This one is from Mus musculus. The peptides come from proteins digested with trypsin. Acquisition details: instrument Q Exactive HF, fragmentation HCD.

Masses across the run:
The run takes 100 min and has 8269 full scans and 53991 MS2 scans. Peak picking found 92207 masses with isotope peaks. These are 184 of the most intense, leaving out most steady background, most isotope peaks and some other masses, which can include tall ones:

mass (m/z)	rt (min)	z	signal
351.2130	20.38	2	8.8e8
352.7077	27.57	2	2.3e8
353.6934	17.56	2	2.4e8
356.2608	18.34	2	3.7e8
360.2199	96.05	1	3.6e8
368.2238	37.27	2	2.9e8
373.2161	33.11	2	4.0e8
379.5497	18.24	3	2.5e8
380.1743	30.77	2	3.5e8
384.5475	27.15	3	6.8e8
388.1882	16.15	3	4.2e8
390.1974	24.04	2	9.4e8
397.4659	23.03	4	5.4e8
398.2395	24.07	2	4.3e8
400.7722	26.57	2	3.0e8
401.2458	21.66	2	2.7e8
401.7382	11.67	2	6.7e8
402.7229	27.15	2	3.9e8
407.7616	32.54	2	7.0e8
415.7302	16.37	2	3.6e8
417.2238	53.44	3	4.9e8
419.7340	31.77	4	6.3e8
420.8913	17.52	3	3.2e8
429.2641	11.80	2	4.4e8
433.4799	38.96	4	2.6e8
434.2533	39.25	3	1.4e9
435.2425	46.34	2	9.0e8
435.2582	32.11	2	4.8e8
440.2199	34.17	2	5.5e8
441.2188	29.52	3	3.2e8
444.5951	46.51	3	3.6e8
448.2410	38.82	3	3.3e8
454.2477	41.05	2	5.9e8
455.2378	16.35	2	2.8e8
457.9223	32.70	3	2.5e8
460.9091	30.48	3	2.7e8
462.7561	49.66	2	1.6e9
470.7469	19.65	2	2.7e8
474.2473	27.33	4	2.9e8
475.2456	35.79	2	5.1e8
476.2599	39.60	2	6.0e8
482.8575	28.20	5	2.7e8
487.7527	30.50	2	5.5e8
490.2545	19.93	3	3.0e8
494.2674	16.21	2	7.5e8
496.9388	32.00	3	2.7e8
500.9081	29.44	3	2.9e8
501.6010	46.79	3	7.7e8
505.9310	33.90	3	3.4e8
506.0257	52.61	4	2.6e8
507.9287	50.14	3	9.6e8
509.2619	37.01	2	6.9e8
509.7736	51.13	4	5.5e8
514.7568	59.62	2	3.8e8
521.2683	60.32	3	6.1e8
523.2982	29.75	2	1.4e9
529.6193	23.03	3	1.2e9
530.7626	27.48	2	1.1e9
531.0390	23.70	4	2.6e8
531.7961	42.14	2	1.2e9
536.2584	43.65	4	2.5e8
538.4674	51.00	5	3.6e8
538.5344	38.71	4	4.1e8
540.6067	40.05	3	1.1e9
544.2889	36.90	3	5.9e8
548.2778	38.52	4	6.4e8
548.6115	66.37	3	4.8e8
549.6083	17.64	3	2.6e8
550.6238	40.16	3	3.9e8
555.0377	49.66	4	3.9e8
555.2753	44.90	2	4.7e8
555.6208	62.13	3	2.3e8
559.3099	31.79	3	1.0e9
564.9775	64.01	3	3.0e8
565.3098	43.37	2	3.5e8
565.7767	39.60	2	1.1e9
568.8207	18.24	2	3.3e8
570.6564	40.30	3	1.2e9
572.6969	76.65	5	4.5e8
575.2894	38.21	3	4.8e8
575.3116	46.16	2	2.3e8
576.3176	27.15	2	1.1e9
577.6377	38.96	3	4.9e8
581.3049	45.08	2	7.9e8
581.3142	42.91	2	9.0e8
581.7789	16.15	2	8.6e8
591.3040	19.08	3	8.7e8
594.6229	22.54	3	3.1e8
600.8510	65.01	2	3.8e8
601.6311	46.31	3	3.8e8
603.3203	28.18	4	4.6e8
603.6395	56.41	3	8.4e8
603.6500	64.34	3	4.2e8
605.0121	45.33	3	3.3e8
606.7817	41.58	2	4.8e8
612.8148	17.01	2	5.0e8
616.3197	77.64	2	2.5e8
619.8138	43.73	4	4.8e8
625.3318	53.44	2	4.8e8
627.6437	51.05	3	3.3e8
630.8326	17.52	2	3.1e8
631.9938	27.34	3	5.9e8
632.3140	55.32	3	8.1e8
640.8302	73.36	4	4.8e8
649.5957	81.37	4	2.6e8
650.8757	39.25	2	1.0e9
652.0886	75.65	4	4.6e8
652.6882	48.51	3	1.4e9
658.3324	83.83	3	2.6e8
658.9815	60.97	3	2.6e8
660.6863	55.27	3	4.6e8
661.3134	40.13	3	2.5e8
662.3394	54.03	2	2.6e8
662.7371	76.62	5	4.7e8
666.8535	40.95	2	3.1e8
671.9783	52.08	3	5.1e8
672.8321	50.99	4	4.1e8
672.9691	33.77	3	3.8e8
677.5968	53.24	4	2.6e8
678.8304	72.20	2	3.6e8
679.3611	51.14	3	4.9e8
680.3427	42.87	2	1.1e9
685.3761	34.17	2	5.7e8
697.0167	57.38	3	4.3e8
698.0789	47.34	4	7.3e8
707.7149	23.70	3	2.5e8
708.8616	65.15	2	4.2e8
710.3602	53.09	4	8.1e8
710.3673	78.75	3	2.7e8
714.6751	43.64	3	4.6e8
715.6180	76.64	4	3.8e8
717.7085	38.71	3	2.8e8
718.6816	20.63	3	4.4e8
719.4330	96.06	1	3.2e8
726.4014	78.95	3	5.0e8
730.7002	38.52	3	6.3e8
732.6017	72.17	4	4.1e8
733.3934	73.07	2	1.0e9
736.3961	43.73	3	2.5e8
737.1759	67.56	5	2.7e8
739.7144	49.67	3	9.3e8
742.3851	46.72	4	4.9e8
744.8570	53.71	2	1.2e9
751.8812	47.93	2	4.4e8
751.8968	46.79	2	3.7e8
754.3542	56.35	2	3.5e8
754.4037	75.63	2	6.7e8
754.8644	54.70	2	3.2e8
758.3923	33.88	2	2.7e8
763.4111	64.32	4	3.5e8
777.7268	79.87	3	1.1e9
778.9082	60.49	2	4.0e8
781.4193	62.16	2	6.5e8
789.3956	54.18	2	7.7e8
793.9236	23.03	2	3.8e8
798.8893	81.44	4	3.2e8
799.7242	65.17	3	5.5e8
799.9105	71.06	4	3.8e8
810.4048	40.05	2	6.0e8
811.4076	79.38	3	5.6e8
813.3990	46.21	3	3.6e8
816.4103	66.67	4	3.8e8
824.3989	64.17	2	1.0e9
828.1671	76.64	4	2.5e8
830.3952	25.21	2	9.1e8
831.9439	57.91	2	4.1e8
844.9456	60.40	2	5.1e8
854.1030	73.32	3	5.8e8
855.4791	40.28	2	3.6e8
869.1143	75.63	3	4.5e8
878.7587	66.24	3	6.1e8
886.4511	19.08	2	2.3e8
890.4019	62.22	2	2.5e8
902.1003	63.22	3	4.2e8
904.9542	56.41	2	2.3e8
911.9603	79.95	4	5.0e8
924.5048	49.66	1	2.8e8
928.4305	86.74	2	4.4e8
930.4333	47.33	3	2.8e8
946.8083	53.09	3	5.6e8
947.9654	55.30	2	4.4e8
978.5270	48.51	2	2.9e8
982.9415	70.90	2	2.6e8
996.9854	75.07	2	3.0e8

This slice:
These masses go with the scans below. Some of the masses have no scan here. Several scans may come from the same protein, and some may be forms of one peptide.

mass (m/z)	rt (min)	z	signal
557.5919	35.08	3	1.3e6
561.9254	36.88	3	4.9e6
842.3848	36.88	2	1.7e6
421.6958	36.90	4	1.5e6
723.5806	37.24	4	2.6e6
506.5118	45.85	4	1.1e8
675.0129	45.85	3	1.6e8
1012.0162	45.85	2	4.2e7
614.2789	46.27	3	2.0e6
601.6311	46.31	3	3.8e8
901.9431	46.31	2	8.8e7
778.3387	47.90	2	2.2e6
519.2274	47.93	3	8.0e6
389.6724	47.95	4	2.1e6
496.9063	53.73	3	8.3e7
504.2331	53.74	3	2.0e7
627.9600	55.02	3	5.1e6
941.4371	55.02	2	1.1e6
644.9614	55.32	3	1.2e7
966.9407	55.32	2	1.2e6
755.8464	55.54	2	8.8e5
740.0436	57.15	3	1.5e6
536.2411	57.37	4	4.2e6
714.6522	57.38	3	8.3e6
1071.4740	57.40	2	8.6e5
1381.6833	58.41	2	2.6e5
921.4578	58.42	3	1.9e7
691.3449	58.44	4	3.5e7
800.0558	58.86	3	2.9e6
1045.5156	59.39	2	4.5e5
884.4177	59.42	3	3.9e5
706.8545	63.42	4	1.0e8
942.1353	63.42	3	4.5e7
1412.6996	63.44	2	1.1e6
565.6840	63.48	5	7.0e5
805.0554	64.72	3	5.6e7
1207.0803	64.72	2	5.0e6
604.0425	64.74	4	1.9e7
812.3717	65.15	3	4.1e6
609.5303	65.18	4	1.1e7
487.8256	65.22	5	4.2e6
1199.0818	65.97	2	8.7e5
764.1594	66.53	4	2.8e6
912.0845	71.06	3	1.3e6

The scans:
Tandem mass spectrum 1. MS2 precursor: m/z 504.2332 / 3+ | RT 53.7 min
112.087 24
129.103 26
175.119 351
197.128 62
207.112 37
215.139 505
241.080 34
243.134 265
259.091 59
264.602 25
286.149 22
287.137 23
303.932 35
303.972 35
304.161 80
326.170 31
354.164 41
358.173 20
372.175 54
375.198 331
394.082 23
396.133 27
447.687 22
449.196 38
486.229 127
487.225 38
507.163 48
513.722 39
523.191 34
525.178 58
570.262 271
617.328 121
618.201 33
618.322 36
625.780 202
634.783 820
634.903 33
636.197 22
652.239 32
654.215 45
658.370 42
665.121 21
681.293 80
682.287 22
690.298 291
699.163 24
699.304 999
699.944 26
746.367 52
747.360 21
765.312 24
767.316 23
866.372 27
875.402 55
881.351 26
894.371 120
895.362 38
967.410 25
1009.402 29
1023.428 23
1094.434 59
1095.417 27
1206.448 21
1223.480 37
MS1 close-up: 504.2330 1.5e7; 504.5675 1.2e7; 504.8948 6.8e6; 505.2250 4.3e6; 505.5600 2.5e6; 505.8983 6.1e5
Potential peptides:
* IEELEEEIEAER + a sodium ion in place of a proton (+21.982 Da) (site open) (low, 45%)
* IEELEEELEAER and a sodium ion in place of a proton (+21.982 Da), position not fixed by the fragments (low, 45%)
Leucine and isoleucine cannot be told apart here.
Source protein: Myosin-4 (Myh4, Q5SX39) (or a close relative)
Ions assigned, taking the likeliest candidate:
- 112.087: imm R-NH3
- 175.119: y1
- 215.139: a2
- 241.080: int. EE-H2O
- 243.134: b2
- 259.091: int. EE
- 286.149: y2-H2O
- 287.137: y2-NH3
- 304.161: y2
- 354.164: b3-H2O
- 358.173: y3-NH3
- 372.175: b3
- 375.198: y3
- 486.229: y4-H2O
- 513.722: y8²⁺
- 570.262: y9²⁺
- 617.328: y5
- 625.780: y10-H2O²⁺
- 634.783: y10²⁺
- 690.298: y11-H2O²⁺
- 699.304: y11²⁺
- 746.367: y6
- 866.372: a7
- 875.402: y7
- 894.371: b7
- 1009.402: y8-NH3

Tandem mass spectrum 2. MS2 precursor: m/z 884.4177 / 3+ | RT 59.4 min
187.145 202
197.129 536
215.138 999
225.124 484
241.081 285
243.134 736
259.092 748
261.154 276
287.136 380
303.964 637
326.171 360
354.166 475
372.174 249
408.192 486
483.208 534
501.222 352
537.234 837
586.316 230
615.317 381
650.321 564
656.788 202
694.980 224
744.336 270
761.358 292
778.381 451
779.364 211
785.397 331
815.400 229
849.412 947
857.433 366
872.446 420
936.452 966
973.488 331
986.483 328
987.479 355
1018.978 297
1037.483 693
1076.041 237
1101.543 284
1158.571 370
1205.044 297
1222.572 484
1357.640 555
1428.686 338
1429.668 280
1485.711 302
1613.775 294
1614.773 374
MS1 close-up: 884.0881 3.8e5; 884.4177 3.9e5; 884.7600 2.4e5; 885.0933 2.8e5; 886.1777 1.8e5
Potential peptides:
* ELEEISERLEEAGGATSAQIEM(ox)NK selected as M+1 (high, 90%)
Source protein: Myosin-4 (Myh4, Q5SX39) (or a close relative)
Ions assigned:
- 215.138: a2
- 225.124: b2-H2O
- 241.081: int. EE-H2O
- 243.134: b2
- 259.092: int. EE
- 261.154: y2
- 287.136: int. SAQ
- 354.166: b3-H2O
- 372.174: b3
- 408.192: y3
- 483.208: b4-H2O
- 501.222: b4
- 537.234: y4
- 586.316: y5-CH4SO
- 650.321: y5
- 761.358: y6-NH3
- 778.381: y6
- 849.412: y7
- 872.446: y8-CH4SO
- 936.452: y8
- 973.488: y9-CH4SO
- 986.483: b8
- 987.479: b8 iso1
- 1018.978: y19²⁺
- 1037.483: y9
- 1158.571: y12-CH4SO
- 1222.572: y12
- 1357.640: b11
- 1428.686: b12
- 1485.711: b13
- 1613.775: b15
- 1614.773: b15 iso1

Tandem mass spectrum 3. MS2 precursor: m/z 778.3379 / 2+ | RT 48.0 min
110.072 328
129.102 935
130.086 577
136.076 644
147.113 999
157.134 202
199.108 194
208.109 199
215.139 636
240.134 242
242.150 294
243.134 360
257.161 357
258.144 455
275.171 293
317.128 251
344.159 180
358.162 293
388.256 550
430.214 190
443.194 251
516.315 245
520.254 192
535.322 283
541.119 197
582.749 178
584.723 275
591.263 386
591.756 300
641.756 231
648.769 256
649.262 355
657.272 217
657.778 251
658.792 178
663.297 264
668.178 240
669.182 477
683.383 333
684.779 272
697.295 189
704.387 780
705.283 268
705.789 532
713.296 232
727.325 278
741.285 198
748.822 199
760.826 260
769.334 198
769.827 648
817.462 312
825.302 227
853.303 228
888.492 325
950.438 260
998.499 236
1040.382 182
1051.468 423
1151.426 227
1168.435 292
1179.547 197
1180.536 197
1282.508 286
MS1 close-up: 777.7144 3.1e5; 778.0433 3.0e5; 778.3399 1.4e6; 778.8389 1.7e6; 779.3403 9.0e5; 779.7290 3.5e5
Potential peptides:
* IEDEQALGMQLQK, carrying an iron(III) ion in place of three protons (+52.911 Da) at an undetermined site (high, 90%)
Source protein: Myosin-4 (Myh4, Q5SX39) (or a close relative)
Ions assigned:
- 129.102: y1-H2O
- 130.086: y1-NH3
- 147.113: y1
- 215.139: a2
- 242.150: int. ALG
- 243.134: b2
- 257.161: y2-H2O
- 258.144: y2-NH3
- 275.171: y2
- 317.128: int. GMQ
- 358.162: b3
- 388.256: y3
- 430.214: int. LGMQ
- 516.315: y4
- 648.769: y11-NH3²⁺
- 657.272: y11²⁺
- 657.778: y11²⁺ iso1
- 668.178: b5
- 704.387: y6
- 769.334: prec-H2O²⁺
- 769.827: prec-NH3²⁺
- 817.462: y7
- 888.492: y8

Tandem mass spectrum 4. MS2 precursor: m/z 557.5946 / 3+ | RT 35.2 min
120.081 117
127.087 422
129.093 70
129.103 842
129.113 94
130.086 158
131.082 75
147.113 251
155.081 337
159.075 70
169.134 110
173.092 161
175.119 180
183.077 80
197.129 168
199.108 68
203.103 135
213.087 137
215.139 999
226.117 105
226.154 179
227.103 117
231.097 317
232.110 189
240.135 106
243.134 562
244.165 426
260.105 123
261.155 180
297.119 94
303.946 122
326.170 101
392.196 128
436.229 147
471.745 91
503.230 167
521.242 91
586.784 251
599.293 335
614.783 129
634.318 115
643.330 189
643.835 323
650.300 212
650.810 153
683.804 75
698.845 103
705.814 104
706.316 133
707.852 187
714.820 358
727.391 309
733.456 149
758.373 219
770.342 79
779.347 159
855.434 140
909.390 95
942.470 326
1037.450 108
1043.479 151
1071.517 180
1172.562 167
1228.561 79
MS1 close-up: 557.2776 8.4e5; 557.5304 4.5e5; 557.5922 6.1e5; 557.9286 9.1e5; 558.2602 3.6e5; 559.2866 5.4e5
Potential peptides: none found

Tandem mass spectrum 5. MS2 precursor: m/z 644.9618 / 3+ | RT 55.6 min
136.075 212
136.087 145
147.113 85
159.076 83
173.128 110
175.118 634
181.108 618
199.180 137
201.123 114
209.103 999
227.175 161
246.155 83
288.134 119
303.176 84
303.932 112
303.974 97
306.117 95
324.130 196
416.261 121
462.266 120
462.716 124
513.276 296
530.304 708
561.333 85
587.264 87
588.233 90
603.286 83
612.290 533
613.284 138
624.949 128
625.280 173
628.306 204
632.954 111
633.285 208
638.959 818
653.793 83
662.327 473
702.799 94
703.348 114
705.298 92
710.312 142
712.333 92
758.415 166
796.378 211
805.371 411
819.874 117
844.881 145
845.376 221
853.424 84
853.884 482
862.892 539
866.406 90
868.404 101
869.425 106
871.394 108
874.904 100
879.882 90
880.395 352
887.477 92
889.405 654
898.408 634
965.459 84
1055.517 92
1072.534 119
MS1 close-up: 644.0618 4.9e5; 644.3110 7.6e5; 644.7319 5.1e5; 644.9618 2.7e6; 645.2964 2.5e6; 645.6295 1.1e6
Potential peptides: none found

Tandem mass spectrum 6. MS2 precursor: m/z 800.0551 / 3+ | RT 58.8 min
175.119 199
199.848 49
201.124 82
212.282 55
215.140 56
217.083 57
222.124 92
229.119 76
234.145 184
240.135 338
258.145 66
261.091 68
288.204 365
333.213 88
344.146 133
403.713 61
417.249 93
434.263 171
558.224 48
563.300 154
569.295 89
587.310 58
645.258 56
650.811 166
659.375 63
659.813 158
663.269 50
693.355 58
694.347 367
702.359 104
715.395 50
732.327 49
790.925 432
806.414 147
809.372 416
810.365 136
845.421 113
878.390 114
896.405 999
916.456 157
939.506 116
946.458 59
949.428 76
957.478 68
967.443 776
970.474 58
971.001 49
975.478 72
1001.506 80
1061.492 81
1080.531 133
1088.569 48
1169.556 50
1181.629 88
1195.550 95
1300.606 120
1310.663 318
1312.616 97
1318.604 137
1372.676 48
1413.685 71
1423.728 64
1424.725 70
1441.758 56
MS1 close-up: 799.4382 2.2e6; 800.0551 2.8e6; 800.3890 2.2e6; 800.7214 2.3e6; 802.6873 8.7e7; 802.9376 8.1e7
Potential peptides:
* EKSELKMEIDDLASN(deam)METVSK (very high, 99%)
Source protein: Myosin-4 (Myh4, Q5SX39)
Ions assigned:
- 201.124: int. TV
- 217.083: int. SE
- 229.119: int. ID
- 234.145: y2
- 240.135: b2-H2O
- 258.145: b2
- 261.091: int. ME
- 333.213: y3
- 344.146: int. IDD
- 434.263: y4
- 563.300: y5
- 569.295: b5-H2O
- 587.310: b5
- 650.811: b11-H2O²⁺
- 659.813: b11²⁺
- 694.347: y6
- 715.395: b6
- 809.372: y7
- 878.390: y8-H2O
- 896.405: y8
- 949.428: y9-H2O
- 957.478: b8-H2O
- 967.443: y9
- 975.478: b8
- 1080.531: y10
- 1088.569: b9
- 1195.550: y11
- 1300.606: b11-H2O
- 1318.604: b11
- 1413.685: b12-H2O

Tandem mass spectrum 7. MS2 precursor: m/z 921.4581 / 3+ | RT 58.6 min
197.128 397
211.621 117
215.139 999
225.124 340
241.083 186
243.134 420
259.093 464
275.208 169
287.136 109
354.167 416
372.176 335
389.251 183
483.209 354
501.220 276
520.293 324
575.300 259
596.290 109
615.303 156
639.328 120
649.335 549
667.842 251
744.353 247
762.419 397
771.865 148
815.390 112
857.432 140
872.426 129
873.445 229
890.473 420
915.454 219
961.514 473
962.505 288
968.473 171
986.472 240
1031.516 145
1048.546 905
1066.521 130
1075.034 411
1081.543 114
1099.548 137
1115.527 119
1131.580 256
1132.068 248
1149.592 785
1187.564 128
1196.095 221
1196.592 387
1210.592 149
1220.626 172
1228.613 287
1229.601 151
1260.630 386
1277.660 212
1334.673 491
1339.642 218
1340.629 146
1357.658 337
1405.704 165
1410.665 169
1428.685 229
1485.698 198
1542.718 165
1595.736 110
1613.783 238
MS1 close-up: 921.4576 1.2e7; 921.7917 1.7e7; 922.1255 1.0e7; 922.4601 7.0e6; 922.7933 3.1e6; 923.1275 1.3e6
Potential peptides:
* ELEEISERLEEAGGATSAQIEMNKK (very high, 99%)
Source protein: Myosin-4 (Myh4, Q5SX39) (or a close relative)
Ions assigned:
- 215.139: a2
- 225.124: b2-H2O
- 241.083: int. EE-H2O
- 243.134: b2
- 259.093: int. EE
- 275.208: y2
- 287.136: int. SAQ
- 354.167: b3-H2O
- 372.176: b3
- 389.251: y3
- 483.209: b4-H2O
- 501.220: b4
- 520.293: y4
- 575.300: y10²⁺
- 596.290: b5-H2O
- 639.328: y12²⁺
- 649.335: y5
- 667.842: y13²⁺
- 762.419: y6
- 771.865: b14²⁺
- 873.445: y7-NH3
- 890.473: y7
- 915.454: prec-H2O³⁺
- 961.514: y8
- 968.473: b8-H2O
- 986.472: b8
- 1031.516: y19²⁺
- 1048.546: y9
- 1066.521: y20-NH3²⁺
- 1075.034: y20²⁺
- 1081.543: b9-H2O
- 1099.548: b9
- 1131.580: y21²⁺
- 1149.592: y10
- 1187.564: b22²⁺
- 1196.095: y22²⁺
- 1196.592: y22²⁺ iso1
- 1210.592: b10-H2O
- 1220.626: y11
- 1228.613: b10
- 1260.630: y23²⁺
- 1277.660: y12
- 1334.673: y13
- 1339.642: b11-H2O
- 1340.629: b11-NH3
- 1357.658: b11
- 1405.704: y14
- 1410.665: b12-H2O
- 1428.685: b12
- 1485.698: b13
- 1542.718: b14
- 1595.736: b15-H2O
- 1613.783: b15

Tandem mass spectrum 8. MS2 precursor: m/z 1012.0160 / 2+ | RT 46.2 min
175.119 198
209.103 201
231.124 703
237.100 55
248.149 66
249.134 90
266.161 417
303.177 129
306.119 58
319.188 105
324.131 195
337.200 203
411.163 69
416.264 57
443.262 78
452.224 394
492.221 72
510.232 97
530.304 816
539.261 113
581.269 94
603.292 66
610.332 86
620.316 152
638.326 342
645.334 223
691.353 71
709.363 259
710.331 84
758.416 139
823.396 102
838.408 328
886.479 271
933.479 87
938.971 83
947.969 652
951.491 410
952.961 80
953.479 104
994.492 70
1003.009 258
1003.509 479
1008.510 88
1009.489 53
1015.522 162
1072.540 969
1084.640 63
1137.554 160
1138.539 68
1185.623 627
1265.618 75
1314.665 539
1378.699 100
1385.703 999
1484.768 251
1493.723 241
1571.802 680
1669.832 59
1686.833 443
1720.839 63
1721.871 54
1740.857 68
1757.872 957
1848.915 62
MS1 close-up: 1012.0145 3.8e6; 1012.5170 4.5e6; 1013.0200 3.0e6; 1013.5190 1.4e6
Potential peptides:
* KHADSVAELGEQIDNLQR (very high, 99%)
Source protein: Myosin-4 (Myh4, Q5SX39) (or a close relative)
Ions assigned:
- 175.119: y1
- 209.103: int. HA
- 248.149: b2-H2O
- 249.134: b2-NH3
- 266.161: b2
- 303.177: y2
- 319.188: b3-H2O
- 324.131: int. HAD
- 337.200: b3
- 411.163: int. HADS
- 416.264: y3
- 452.224: b4
- 530.304: y4
- 539.261: b5
- 610.332: a6
- 620.316: b6-H2O
- 638.326: b6
- 645.334: y5
- 691.353: b7-H2O
- 709.363: b7
- 758.416: y6
- 838.408: b8
- 886.479: y7
- 933.479: b9-H2O
- 938.971: y17-H2O²⁺
- 947.969: y17²⁺
- 951.491: b9
- 1003.009: prec-H2O²⁺
- 1003.509: prec-NH3²⁺
- 1008.510: b10
- 1015.522: y8
- 1072.540: y9
- 1137.554: b11
- 1185.623: y10
- 1265.618: b12
- 1314.665: y11
- 1378.699: b13
- 1385.703: y12
- 1484.768: y13
- 1493.723: b14
- 1571.802: y14
- 1686.833: y15
- 1720.839: b16
- 1740.857: y16-NH3
- 1757.872: y16
- 1848.915: b17

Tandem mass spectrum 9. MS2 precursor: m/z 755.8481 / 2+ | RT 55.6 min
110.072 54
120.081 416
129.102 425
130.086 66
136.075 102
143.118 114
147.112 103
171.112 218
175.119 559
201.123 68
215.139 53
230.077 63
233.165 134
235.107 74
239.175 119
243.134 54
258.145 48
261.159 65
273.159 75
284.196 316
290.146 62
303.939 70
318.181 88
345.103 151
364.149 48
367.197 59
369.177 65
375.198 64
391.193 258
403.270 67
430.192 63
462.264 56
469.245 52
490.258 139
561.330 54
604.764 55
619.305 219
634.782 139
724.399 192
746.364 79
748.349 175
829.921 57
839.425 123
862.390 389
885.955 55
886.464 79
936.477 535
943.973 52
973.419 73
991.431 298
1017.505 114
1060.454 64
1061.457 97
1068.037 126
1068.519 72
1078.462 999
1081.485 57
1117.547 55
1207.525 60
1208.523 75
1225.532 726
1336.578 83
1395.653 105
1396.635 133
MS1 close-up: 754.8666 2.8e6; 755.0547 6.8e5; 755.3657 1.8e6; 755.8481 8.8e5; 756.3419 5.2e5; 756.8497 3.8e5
Potential peptides: no confident match

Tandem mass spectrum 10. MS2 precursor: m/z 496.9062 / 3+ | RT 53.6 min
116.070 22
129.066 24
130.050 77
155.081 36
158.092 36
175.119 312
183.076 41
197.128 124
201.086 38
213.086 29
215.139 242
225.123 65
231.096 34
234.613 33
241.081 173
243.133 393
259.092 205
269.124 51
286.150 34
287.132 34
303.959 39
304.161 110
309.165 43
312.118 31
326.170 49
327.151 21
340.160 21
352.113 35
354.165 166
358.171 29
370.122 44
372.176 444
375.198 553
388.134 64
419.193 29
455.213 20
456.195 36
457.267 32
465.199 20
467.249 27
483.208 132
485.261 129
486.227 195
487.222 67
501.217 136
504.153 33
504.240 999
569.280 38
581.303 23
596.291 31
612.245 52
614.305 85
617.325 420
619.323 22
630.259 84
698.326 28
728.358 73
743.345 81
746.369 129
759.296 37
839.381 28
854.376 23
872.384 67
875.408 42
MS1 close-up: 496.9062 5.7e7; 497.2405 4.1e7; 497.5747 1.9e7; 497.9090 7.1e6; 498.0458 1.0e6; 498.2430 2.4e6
Potential peptides:
* IEELEEEIEAER (low, 50%)
* IEELEEELEAER (low, 50%)
Leucine and isoleucine cannot be told apart here.
Source protein: Myosin-4 (Myh4, Q5SX39) (or a close relative)
Ions assigned, taking the likeliest candidate:
- 158.092: y1-NH3
- 175.119: y1
- 183.076: int. EA-H2O
- 201.086: int. EA
- 215.139: a2
- 225.123: b2-H2O
- 231.096: int. EE-CO
- 241.081: int. EE-H2O
- 243.133: b2
- 259.092: int. EE
- 286.150: y2-H2O
- 287.132: y2-NH3
- 304.161: y2
- 309.165: y5²⁺
- 354.165: b3-H2O
- 358.171: y3-NH3
- 370.122: int. EEE-H2O
- 372.176: b3
- 375.198: y3
- 388.134: int. EEE
- 457.267: a4
- 467.249: b4-H2O
- 485.261: b4
- 486.227: y4-H2O
- 501.217: int. EELE
- 504.240: y4
- 596.291: b5-H2O
- 614.305: b5
- 617.325: y5
- 728.358: y6-H2O
- 743.345: b6
- 746.369: y6
- 854.376: b7-H2O
- 872.384: b7
- 875.408: y7

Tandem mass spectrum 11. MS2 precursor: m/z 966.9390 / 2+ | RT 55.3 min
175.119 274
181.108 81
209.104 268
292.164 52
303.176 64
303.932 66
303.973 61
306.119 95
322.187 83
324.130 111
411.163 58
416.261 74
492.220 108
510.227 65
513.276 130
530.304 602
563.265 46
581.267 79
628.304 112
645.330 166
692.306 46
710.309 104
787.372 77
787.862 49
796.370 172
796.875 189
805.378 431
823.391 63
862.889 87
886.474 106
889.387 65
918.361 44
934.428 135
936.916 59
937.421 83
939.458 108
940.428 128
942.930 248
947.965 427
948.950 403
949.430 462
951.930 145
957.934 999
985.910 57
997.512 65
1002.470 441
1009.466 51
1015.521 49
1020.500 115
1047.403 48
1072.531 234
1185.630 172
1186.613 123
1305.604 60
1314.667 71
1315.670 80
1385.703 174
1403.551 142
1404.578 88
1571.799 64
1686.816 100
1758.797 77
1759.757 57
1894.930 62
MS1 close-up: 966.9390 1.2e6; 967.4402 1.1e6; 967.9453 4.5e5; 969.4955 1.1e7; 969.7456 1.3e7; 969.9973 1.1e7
Potential peptides: none found

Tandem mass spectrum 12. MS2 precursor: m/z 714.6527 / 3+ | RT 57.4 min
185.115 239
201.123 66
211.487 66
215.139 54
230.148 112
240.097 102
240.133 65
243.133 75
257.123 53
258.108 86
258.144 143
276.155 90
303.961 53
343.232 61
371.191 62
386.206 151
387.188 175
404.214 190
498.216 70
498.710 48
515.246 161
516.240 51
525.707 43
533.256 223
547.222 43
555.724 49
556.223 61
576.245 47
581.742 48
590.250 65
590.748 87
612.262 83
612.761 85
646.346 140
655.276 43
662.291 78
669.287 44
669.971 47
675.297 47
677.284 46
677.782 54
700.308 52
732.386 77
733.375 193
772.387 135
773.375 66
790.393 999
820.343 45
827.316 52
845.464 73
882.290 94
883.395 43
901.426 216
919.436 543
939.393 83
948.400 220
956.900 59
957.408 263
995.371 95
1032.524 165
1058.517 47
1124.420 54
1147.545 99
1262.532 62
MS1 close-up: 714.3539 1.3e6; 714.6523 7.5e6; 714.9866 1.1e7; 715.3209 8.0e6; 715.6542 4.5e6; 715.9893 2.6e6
Potential peptides:
* TKLEQQVDDLEGSLEQEK plus an iron(III) ion in place of three protons (+52.911 Da), site not determined (high, 90%)
Source protein: Myosin-4 (Myh4, Q5SX39) (or a close relative)
Ions assigned:
- 201.123: int. SL
- 215.139: int. LE-CO
- 230.148: b2
- 240.097: int. EQ-H2O
- 243.133: int. LE
- 257.123: int. QQ
- 258.108: int. EQ
- 258.144: y2-H2O
- 276.155: y2
- 343.232: b3
- 371.191: int. LEQ
- 386.206: y3-H2O
- 387.188: y3-NH3
- 404.214: y3
- 515.246: y4-H2O
- 533.256: y4
- 555.724: b9²⁺
- 556.223: b9²⁺ iso1
- 612.262: b10²⁺
- 612.761: b10²⁺ iso1
- 646.346: y5
- 733.375: y6
- 772.387: y7-H2O
- 773.375: y7-NH3
- 790.393: y7
- 901.426: y8-H2O
- 919.436: y8
- 948.400: y16-NH3²⁺
- 956.900: y16²⁺
- 1032.524: y9
- 1147.545: y10

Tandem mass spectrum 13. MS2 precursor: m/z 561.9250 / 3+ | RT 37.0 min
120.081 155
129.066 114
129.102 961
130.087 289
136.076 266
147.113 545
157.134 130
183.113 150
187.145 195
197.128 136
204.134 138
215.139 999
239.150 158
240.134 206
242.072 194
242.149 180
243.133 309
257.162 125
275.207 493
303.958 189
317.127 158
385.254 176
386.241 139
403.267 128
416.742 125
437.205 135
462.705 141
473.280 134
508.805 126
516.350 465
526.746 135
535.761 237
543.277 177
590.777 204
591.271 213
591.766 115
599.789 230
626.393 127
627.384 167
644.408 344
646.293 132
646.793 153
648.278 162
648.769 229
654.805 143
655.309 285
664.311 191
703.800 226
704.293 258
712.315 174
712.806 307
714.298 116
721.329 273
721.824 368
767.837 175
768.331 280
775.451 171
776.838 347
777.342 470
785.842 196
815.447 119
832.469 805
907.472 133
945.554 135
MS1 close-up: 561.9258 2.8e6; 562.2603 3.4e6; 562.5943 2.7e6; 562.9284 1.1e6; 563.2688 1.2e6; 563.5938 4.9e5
Relative to scan 3, the neutral mass is about 128.09 Da heavier. The peaks in common include that scan's b2 and y1. Moved by the same mass: scan 3's y2 to 403.267 (y3 here), y3 to 516.350 (y4 here), y4 to 644.408 (y5 here), y6 to 832.469 (y7 here), y7 to 945.554 (y8 here).
Potential peptides:
* IEDEQALGMQLQKK and an iron(III) ion in place of three protons (+52.911 Da), position not fixed by the fragments (high, 90%)
Source protein: Myosin-4 (Myh4, Q5SX39) (or a close relative)
Ions assigned:
- 129.102: y1-H2O
- 130.087: y1-NH3
- 147.113: y1
- 215.139: a2
- 242.149: int. QL
- 243.133: b2
- 257.162: int. QK
- 275.207: y2
- 317.127: int. GMQ
- 385.254: y3-H2O
- 386.241: y3-NH3
- 403.267: y3
- 416.742: y7²⁺
- 473.280: y8²⁺
- 508.805: y9²⁺
- 516.350: y4
- 627.384: y5-NH3
- 644.408: y5
- 654.805: y11-H2O²⁺
- 712.315: y12-H2O²⁺
- 712.806: y12-NH3²⁺
- 721.329: y12²⁺
- 775.451: y6
- 776.838: y13-H2O²⁺
- 777.342: y13-H2O²⁺ iso1
- 785.842: y13²⁺
- 815.447: y7-NH3
- 832.469: y7
- 945.554: y8

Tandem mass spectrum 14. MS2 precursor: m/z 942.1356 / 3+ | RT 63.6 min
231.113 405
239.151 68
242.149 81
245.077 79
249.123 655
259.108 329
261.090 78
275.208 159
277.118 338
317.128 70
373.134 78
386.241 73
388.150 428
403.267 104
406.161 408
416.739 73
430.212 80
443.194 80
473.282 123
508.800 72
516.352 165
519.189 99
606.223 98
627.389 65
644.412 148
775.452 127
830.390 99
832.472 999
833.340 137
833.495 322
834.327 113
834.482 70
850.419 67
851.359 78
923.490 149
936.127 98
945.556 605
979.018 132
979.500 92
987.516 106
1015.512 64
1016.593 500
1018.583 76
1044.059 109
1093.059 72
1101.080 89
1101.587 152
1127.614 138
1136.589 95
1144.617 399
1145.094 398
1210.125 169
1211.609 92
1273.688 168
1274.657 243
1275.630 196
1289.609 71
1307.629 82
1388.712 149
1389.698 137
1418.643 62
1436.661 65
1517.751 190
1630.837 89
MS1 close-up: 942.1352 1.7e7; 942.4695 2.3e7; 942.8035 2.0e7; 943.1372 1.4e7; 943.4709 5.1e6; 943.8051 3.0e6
Relative to scan 13, this peptide measures about 1140.63 Da heavier. Recurring here: scan 13's y4, y5, y6, y7, y7²⁺, y8, y8²⁺ and y9²⁺.
Potential peptides:
* EFEMSNLQSKIEDEQALGMQLQKK (very high, 99%)
Source protein: Myosin-4 (Myh4, Q5SX39) (or a close relative)
Ions assigned:
- 242.149: int. LQ
- 245.077: int. ED
- 249.123: a2
- 259.108: b2-H2O
- 261.090: int. EM
- 275.208: y2
- 277.118: b2
- 317.128: int. GMQ
- 373.134: int. DEQ
- 386.241: y3-NH3
- 388.150: b3-H2O
- 403.267: y3
- 406.161: b3
- 416.739: y7²⁺
- 430.212: int. LGMQ
- 473.282: y8²⁺
- 508.800: y9²⁺
- 516.352: y4
- 519.189: b4-H2O
- 606.223: b5-H2O
- 627.389: y5-NH3
- 644.412: y5
- 775.452: y6
- 832.472: y7
- 833.340: b7-H2O
- 834.327: b7-NH3
- 851.359: b7
- 923.490: y16²⁺
- 936.127: prec-H2O³⁺
- 945.556: y8
- 979.018: y17-NH3²⁺
- 987.516: y17²⁺
- 1016.593: y9
- 1044.059: y18²⁺
- 1101.080: y19²⁺
- 1101.587: y19²⁺ iso1
- 1127.614: y10-NH3
- 1144.617: y20²⁺
- 1210.125: y21²⁺
- 1273.688: y11
- 1274.657: y22²⁺
- 1289.609: b11-H2O
- 1307.629: b11
- 1388.712: y12
- 1418.643: b12-H2O
- 1436.661: b12
- 1517.751: y13
- 1630.837: y14

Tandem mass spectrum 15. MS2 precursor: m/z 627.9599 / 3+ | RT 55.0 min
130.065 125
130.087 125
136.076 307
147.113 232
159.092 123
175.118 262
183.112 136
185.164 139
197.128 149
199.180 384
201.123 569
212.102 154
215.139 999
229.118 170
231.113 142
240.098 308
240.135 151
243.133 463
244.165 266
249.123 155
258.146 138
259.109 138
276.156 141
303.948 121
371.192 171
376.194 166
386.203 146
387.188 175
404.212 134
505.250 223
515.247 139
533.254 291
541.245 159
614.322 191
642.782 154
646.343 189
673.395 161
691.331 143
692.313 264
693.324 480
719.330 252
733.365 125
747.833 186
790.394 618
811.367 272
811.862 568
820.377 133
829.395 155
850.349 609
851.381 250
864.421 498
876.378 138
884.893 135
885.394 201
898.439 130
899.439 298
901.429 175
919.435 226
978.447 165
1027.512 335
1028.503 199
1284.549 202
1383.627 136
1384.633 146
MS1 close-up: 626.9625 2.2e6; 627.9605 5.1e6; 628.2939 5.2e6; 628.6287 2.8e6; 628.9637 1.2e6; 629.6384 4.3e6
Compared with scan 12, the neutral mass is about 260.08 Da lighter. Recurring here: that scan's y2, y3, y4, y5, y6, y7 and y8.
Potential peptides:
* LEQQVDDLEGSLEQEK plus a sodium ion in place of a proton (+21.982 Da), site not determined (high, 90%)
Source protein: Myosin-4 (Myh4, Q5SX39) (or a close relative)
Ions assigned:
- 130.087: y1-NH3
- 147.113: y1
- 183.112: int. SL-H2O
- 201.123: int. SL
- 215.139: a2
- 243.133: b2
- 258.146: y2-H2O
- 276.156: y2
- 371.192: b3
- 386.203: y3-H2O
- 387.188: y3-NH3
- 404.212: y3
- 515.247: y4-H2O
- 533.254: y4
- 642.782: y11²⁺
- 646.343: y5
- 692.313: y12²⁺
- 733.365: y6
- 747.833: y13-NH3²⁺
- 790.394: y7
- 811.367: y14-H2O²⁺
- 811.862: y14-NH3²⁺
- 820.377: y14²⁺
- 850.349: b7
- 876.378: y15-NH3²⁺
- 884.893: y15²⁺
- 885.394: y15²⁺ iso1
- 901.429: y8-H2O
- 919.435: y8
- 1284.549: y11
- 1383.627: y12
- 1384.633: y12 iso1

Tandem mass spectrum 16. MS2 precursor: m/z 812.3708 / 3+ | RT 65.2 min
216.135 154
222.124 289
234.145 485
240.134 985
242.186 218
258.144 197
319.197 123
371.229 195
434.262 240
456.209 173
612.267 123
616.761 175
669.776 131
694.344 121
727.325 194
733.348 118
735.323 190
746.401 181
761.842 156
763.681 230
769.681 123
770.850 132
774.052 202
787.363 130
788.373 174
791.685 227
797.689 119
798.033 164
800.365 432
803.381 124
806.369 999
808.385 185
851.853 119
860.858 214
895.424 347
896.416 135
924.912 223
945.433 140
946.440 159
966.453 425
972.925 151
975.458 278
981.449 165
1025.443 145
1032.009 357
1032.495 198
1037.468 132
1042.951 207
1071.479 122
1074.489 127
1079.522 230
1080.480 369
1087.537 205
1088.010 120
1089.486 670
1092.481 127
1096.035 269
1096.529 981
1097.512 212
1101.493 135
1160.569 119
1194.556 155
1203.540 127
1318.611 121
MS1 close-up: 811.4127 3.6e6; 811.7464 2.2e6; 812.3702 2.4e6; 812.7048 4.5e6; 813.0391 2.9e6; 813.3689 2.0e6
Relative to scan 6, the neutral mass is about 36.95 Da heavier. The peaks in common include that scan's b2, y2, y4 and y6.
Potential peptides:
* EKSELKMEIDDLASNMETVSK + a calcium ion in place of two protons (+37.947 Da) (site open) (high, 90%)
Source protein: Myosin-4 (Myh4, Q5SX39)
Ions assigned:
- 216.135: y2-H2O
- 234.145: y2
- 240.134: b2-H2O
- 242.186: int. LK
- 258.144: b2
- 371.229: int. ELK
- 434.262: y4
- 456.209: b4-H2O
- 612.267: b10-H2O²⁺
- 669.776: b11-H2O²⁺
- 694.344: y6
- 735.323: b12²⁺
- 761.842: b13-H2O²⁺
- 770.850: b13²⁺
- 806.369: prec-H2O³⁺
- 808.385: y7
- 851.853: y15-H2O²⁺
- 860.858: y15²⁺
- 895.424: y8
- 924.912: y16²⁺
- 966.453: y9
- 972.925: y17-NH3²⁺
- 981.449: y17²⁺
- 1037.468: y18-NH3²⁺
- 1042.951: b18-H2O²⁺
- 1079.522: y10
- 1080.480: y19-H2O²⁺
- 1089.486: y19²⁺
- 1092.481: b19-H2O²⁺
- 1101.493: b19²⁺
- 1194.556: y11

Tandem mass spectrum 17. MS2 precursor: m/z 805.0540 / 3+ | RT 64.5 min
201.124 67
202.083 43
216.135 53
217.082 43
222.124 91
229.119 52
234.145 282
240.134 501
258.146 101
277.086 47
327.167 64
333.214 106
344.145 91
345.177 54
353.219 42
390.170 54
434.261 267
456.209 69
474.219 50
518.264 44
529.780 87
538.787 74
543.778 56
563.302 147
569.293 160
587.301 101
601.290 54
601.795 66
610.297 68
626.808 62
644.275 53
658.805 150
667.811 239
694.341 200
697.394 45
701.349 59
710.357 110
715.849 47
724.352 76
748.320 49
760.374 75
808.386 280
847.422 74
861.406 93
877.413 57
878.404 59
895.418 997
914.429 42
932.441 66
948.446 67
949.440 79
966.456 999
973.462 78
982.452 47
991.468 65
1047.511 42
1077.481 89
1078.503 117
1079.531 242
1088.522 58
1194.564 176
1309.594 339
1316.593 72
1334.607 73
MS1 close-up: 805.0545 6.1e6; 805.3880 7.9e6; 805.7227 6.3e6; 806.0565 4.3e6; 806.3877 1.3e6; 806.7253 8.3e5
Compared with scan 6, the neutral mass is about 15.00 Da heavier. Recurring here: scan 6's b2, b5, y2, y3, y4, y5 and y6.
Potential peptides:
* EKSELKM(ox)EIDDLASNMETVSK (very high, 99%)
Source protein: Myosin-4 (Myh4, Q5SX39)
Ions assigned:
- 201.124: int. TV
- 202.083: int. SN
- 216.135: y2-H2O
- 217.082: int. SE
- 229.119: int. ID
- 234.145: y2
- 240.134: b2-H2O
- 258.146: b2
- 277.086: int. M(ox)E
- 327.167: b3-H2O
- 333.214: y3
- 344.145: int. IDD
- 345.177: b3
- 390.170: int. M(ox)EI
- 434.261: y4
- 456.209: b4-H2O
- 474.219: b4
- 518.264: int. ELKM(ox)
- 543.778: b9-H2O²⁺
- 563.302: y5
- 569.293: b5-H2O
- 587.301: b5
- 601.290: b10-H2O²⁺
- 601.795: b10-H2O²⁺ iso1
- 610.297: b10²⁺
- 658.805: b11-H2O²⁺
- 667.811: b11²⁺
- 694.341: y6
- 697.394: b6-H2O
- 724.352: b12²⁺
- 808.386: y7
- 877.413: y8-H2O
- 895.418: y8
- 948.446: y9-H2O
- 966.456: y9
- 973.462: b8-H2O
- 991.468: b8
- 1078.503: y19²⁺
- 1079.531: y10
- 1194.564: y11
- 1309.594: y12
- 1316.593: b11-H2O
- 1334.607: b11

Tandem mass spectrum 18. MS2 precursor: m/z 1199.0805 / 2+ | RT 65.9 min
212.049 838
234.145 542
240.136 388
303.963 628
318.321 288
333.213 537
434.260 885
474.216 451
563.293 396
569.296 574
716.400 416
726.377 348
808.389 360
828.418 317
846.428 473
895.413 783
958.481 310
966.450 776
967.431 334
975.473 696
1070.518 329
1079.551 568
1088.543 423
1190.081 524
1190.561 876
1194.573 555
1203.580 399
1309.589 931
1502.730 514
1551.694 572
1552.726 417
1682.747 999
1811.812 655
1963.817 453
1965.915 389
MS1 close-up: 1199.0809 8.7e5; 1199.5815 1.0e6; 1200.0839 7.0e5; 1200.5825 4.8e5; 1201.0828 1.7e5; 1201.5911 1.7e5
Against scan 6, this peptide measures about 1.00 Da lighter. Recurring here: that scan's b8, y2, y3, y4 and y5. Shifted by that mass: scan 6's y7 to 808.389, y8 to 895.413, y9 to 966.450, y10 to 1079.551, y11 to 1194.573.
Potential peptides:
* EKSELKMEIDDLASNMETVSK (very high, 99%)
Source protein: Myosin-4 (Myh4, Q5SX39)
Ions assigned:
- 234.145: y2
- 240.136: b2-H2O
- 333.213: y3
- 434.260: y4
- 474.216: b4
- 563.293: y5
- 569.296: b5-H2O
- 808.389: y7
- 828.418: b7-H2O
- 846.428: b7
- 895.413: y8
- 966.450: y9
- 975.473: b8
- 1070.518: y19²⁺
- 1079.551: y10
- 1088.543: b9
- 1190.081: prec-H2O²⁺
- 1190.561: prec-NH3²⁺
- 1194.573: y11
- 1203.580: b10
- 1309.589: y12
- 1502.730: b13
- 1551.694: y14
- 1682.747: y15

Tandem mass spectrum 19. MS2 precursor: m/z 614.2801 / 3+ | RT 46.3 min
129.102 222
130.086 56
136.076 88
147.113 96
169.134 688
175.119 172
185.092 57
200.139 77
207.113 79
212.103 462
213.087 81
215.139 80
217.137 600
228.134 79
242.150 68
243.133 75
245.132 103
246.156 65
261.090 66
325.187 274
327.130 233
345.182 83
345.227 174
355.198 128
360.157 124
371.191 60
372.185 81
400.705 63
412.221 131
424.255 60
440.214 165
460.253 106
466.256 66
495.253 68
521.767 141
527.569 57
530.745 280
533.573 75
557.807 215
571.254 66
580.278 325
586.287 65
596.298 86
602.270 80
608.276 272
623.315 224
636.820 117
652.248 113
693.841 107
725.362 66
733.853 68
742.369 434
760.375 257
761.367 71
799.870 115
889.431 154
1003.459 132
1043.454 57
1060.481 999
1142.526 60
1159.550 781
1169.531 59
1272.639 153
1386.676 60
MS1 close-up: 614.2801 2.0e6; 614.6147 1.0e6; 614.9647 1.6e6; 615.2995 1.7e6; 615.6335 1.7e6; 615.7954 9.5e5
Potential peptides:
* IEELEEEIEAERASR, carrying a calcium ion in place of two protons (+37.947 Da) at an undetermined site (low, 40%)
Source protein: Myosin-4 (Myh4, Q5SX39) (or a close relative), if the peptide is right
Ions assigned:
- 175.119: y1
- 215.139: a2
- 243.133: b2
- 345.182: y6²⁺
- 400.705: y7-H2O²⁺
- 466.256: y8²⁺
- 521.767: y9-H2O²⁺
- 533.573: y13³⁺
- 586.287: y10-H2O²⁺
- 608.276: prec-H2O³⁺
- 652.248: b5

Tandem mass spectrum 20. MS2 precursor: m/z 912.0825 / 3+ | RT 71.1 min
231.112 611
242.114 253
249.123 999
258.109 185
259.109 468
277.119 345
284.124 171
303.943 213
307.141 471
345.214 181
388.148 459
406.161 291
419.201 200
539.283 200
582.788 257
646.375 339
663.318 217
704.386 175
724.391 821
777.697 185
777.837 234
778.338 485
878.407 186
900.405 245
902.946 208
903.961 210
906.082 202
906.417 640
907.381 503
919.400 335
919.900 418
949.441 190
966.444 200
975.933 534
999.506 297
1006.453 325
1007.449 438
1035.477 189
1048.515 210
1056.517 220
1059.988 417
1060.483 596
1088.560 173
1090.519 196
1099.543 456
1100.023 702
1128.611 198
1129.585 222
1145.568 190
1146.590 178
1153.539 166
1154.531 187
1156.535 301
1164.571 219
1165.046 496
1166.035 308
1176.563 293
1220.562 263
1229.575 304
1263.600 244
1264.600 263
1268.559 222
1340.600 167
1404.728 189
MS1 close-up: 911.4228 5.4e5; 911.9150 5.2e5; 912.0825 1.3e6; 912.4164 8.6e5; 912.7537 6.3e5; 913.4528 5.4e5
Potential peptides:
* EFEMSNLQSKIEDEQALGMQLQK plus a calcium ion in place of two protons (+37.947 Da), site not determined (low, 40%)
Source protein: Myosin-4 (Myh4, Q5SX39) (or a close relative), if the peptide is right
Ions assigned:
- 249.123: a2
- 259.109: b2-H2O
- 277.119: b2
- 388.148: b3-H2O
- 406.161: b3
- 704.386: y6
- 878.407: y15²⁺
- 906.082: prec-H2O³⁺
- 906.417: prec-NH3³⁺
- 1090.519: y19-H2O²⁺
- 1099.543: y19²⁺
- 1156.535: y20-NH3²⁺
- 1165.046: y20²⁺
- 1220.562: y21-H2O²⁺
- 1229.575: y21²⁺

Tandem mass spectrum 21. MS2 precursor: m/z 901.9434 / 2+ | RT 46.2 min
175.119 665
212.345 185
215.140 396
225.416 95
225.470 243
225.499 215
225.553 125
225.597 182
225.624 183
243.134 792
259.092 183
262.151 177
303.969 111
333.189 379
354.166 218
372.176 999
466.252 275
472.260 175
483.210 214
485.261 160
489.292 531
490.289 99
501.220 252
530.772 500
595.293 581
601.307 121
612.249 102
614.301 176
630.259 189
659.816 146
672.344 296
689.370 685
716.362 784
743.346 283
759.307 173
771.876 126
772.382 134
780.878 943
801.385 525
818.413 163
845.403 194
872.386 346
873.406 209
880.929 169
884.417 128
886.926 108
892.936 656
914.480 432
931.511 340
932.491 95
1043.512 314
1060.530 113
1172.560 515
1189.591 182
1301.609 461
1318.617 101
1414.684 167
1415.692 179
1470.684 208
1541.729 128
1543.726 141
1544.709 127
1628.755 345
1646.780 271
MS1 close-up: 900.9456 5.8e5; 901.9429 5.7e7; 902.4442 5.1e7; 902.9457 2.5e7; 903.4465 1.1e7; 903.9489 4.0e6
Potential peptides:
* IEELEEEIEAERASR (very high, 99%)
Source protein: Myosin-4 (Myh4, Q5SX39) (or a close relative)
Ions assigned:
- 175.119: y1
- 215.140: a2
- 243.134: b2
- 259.092: int. EE
- 262.151: y2
- 333.189: y3
- 354.166: b3-H2O
- 372.176: b3
- 466.252: y8²⁺
- 472.260: y4-NH3
- 485.261: b4
- 489.292: y4
- 501.220: int. EELE
- 530.772: y9²⁺
- 595.293: y10²⁺
- 601.307: y5-NH3
- 614.301: b5
- 659.816: y11²⁺
- 672.344: y6-NH3
- 689.370: y6
- 716.362: y12²⁺
- 743.346: b6
- 771.876: y13-H2O²⁺
- 772.382: y13-H2O²⁺ iso1
- 780.878: y13²⁺
- 801.385: y7-NH3
- 818.413: y7
- 845.403: y14²⁺
- 872.386: b7
- 892.936: prec-H2O²⁺
- 914.480: y8-NH3
- 1043.512: y9-NH3
- 1060.530: y9
- 1172.560: y10-NH3
- 1189.591: y10
- 1301.609: y11-NH3
- 1318.617: y11
- 1414.684: y12-NH3
- 1415.692: y12-NH3 iso1
- 1470.684: b12
- 1541.729: b13
- 1543.726: y13-NH3
- 1628.755: b14

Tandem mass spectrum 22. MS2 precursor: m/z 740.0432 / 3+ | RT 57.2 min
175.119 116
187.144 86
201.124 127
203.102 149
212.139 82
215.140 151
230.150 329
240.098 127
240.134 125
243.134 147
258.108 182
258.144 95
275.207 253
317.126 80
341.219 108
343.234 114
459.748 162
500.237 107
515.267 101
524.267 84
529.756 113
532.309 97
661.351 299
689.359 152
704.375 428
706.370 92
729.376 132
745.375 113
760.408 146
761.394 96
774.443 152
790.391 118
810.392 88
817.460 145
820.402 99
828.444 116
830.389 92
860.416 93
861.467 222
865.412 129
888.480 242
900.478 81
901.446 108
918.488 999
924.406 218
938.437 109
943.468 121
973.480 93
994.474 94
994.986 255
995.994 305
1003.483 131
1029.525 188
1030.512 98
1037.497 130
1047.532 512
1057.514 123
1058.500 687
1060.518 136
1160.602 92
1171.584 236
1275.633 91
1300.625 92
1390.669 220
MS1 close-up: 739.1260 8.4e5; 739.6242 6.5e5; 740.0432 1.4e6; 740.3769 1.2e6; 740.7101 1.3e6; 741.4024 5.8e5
Compared with scan 12, the neutral mass is about 76.17 Da heavier. The peaks in common include that scan's b2 and b3. Moved by the same mass, divided by the ion's charge: that scan's y16²⁺ to 994.986 (y17²⁺ here).
Potential peptides:
* TKLEQQ(deam)VDDLEGSLEQEKK (low, 50%)
* TKLEQ(deam)QVDDLEGSLEQEKK (low, 45%)
The fragments leave the site open.
Source protein: Myosin-4 (Myh4, Q5SX39) (or a close relative)
Ions assigned, taking the likeliest candidate:
- 201.124: int. SL
- 212.139: b2-H2O
- 215.140: int. LE-CO
- 230.150: b2
- 240.098: int. EQ-H2O
- 243.134: int. LE
- 258.108: int. EQ
- 258.144: y4-NH3²⁺
- 275.207: y2
- 343.234: b3
- 459.748: y8²⁺
- 500.237: int. LEQQ(deam)
- 515.267: y9-H2O²⁺
- 524.267: y9²⁺
- 529.756: b9²⁺
- 532.309: y4
- 661.351: y5
- 729.376: b6
- 745.375: y13²⁺
- 828.444: b7
- 861.467: y7
- 865.412: y15-NH3²⁺
- 900.478: y8-H2O
- 918.488: y8
- 938.437: y16²⁺
- 943.468: b8
- 994.986: y17²⁺
- 1029.525: y9-H2O
- 1030.512: y9-NH3
- 1047.532: y9
- 1058.500: b9
- 1171.584: b10
- 1275.633: y11
- 1300.625: b11
- 1390.669: y12

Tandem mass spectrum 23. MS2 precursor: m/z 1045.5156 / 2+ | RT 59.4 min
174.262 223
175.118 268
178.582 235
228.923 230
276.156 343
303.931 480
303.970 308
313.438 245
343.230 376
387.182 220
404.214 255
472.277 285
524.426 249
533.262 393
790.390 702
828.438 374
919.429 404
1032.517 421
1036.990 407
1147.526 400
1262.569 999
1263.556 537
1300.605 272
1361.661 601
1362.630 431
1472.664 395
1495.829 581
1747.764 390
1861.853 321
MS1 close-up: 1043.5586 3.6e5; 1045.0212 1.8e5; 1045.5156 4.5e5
Against scan 12, this peptide measures about 51.92 Da lighter. Recurring here: scan 12's b3, y2, y3, y4, y7, y8, y9 and y10.
Potential peptides:
* TKLEQ(deam)QVDDLEGSLEQEK (moderate, 65%)
* TKLEQQ(deam)VDDLEGSLEQEK (very low, 15%)
* TKLEQQVDDLEGSLEQEK selected as M+1 (very low, 5%)
Source protein: Myosin-4 (Myh4, Q5SX39) (or a close relative)
Ions assigned, taking the likeliest candidate:
- 276.156: y2
- 343.230: b3
- 387.182: y3-NH3
- 404.214: y3
- 472.277: b4
- 533.262: y4
- 790.390: y7
- 828.438: b7
- 919.429: y8
- 1032.517: y9
- 1036.990: prec-NH3²⁺
- 1147.526: y10
- 1262.569: y11
- 1300.605: b11
- 1361.661: y12
- 1472.664: y13-NH3
- 1747.764: y15

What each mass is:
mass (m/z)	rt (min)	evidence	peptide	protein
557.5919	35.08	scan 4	unlabelled	-
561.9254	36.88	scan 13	IEDEQALGMQLQKK, carrying an iron(III) ion in place of three protons (+52.911 Da) at an undetermined site	Myh4 (or a close relative)
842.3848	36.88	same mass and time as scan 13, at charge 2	IEDEQALGMQLQKK, carrying an iron(III) ion in place of three protons (+52.911 Da) at an undetermined site	Myh4 (or a close relative)
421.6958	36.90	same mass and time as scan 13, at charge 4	IEDEQALGMQLQKK with an iron(III) ion in place of three protons (+52.911 Da); the site is not settled	Myh4 (or a close relative)
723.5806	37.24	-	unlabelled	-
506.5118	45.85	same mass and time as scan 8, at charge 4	KHADSVAELGEQIDNLQR	Myh4 (or a close relative)
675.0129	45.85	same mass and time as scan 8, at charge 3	KHADSVAELGEQIDNLQR	Myh4 (or a close relative)
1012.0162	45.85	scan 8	KHADSVAELGEQIDNLQR	Myh4 (or a close relative)
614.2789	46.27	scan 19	IEELEEEIEAERASR, carrying a calcium ion in place of two protons (+37.947 Da) at an undetermined site (only a guess)	Myh4 (or a close relative), if the peptide is right
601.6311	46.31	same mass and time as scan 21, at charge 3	IEELEEEIEAERASR	Myh4 (or a close relative)
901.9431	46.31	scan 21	IEELEEEIEAERASR	Myh4 (or a close relative)
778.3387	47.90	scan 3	IEDEQALGMQLQK with an iron(III) ion in place of three protons (+52.911 Da); the site is not settled	Myh4 (or a close relative)
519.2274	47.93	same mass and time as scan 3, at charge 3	IEDEQALGMQLQK plus an iron(III) ion in place of three protons (+52.911 Da), site not determined	Myh4 (or a close relative)
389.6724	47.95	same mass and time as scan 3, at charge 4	IEDEQALGMQLQK + an iron(III) ion in place of three protons (+52.911 Da) (site open)	Myh4 (or a close relative)
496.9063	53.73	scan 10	IEELEEEIEAER (I or L uncertain)	Myh4 (or a close relative)
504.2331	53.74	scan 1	IEELEEEIEAER, carrying a sodium ion in place of a proton (+21.982 Da) at an undetermined site (I or L uncertain)	Myh4 (or a close relative)
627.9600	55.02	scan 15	LEQQVDDLEGSLEQEK plus a sodium ion in place of a proton (+21.982 Da), site not determined	Myh4 (or a close relative)
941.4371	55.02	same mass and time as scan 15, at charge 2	LEQQVDDLEGSLEQEK, carrying a sodium ion in place of a proton (+21.982 Da) at an undetermined site	Myh4 (or a close relative)
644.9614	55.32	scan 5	unlabelled	-
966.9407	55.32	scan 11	unlabelled	-
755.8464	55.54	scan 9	unlabelled	-
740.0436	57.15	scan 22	TKLEQQ(deam)VDDLEGSLEQEKK (site uncertain)	Myh4 (or a close relative)
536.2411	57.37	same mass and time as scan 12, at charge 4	TKLEQQVDDLEGSLEQEK with an iron(III) ion in place of three protons (+52.911 Da); the site is not settled	Myh4 (or a close relative)
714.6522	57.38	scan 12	TKLEQQVDDLEGSLEQEK + an iron(III) ion in place of three protons (+52.911 Da) (site open)	Myh4 (or a close relative)
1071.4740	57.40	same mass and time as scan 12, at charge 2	TKLEQQVDDLEGSLEQEK + an iron(III) ion in place of three protons (+52.911 Da) (site open)	Myh4 (or a close relative)
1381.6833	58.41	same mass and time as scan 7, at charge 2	ELEEISERLEEAGGATSAQIEMNKK	Myh4 (or a close relative)
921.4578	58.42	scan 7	ELEEISERLEEAGGATSAQIEMNKK	Myh4 (or a close relative)
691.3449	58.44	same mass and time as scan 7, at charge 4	ELEEISERLEEAGGATSAQIEMNKK	Myh4 (or a close relative)
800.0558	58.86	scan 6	EKSELKMEIDDLASN(deam)METVSK	Myh4
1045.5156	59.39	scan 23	TKLEQ(deam)QVDDLEGSLEQEK (modification uncertain)	Myh4 (or a close relative)
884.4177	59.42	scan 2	ELEEISERLEEAGGATSAQIEM(ox)NK selected as M+1	Myh4 (or a close relative)
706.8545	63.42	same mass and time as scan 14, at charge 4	EFEMSNLQSKIEDEQALGMQLQKK	Myh4 (or a close relative)
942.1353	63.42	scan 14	EFEMSNLQSKIEDEQALGMQLQKK	Myh4 (or a close relative)
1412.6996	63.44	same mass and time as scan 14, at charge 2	EFEMSNLQSKIEDEQALGMQLQKK	Myh4 (or a close relative)
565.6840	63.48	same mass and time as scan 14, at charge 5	EFEMSNLQSKIEDEQALGMQLQKK	Myh4 (or a close relative)
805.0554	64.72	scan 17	EKSELKM(ox)EIDDLASNMETVSK	Myh4
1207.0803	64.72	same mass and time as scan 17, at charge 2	EKSELKM(ox)EIDDLASNMETVSK	Myh4
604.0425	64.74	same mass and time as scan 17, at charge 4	EKSELKM(ox)EIDDLASNMETVSK	Myh4
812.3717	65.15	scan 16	EKSELKMEIDDLASNMETVSK with a calcium ion in place of two protons (+37.947 Da) (unlocalised)	Myh4
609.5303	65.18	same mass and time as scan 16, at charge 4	EKSELKMEIDDLASNMETVSK plus a calcium ion in place of two protons (+37.947 Da), site not determined	Myh4
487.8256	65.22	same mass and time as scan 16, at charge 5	EKSELKMEIDDLASNMETVSK with a calcium ion in place of two protons (+37.947 Da) (unlocalised)	Myh4
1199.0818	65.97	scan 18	EKSELKMEIDDLASNMETVSK	Myh4
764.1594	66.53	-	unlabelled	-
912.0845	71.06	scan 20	EFEMSNLQSKIEDEQALGMQLQK + a calcium ion in place of two protons (+37.947 Da) (site open) (only a guess)	Myh4 (or a close relative), if the peptide is right

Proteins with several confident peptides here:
- Scans 1, 2, 3, 6, 7, 8, 10, 12, 13, 14, 15, 16, 17, 18, 21, 22 and 23: 12 peptides of Myosin-4 (Myh4, Q5SX39). These scans cover residues 1029-1047, 1088-1111, 1119-1133, 1146-1170, 1199-1216 and 1224-1244 of its 1939 residues. 11 of the peptides could also come from a close relative. Scans 19 and 20 may belong here too.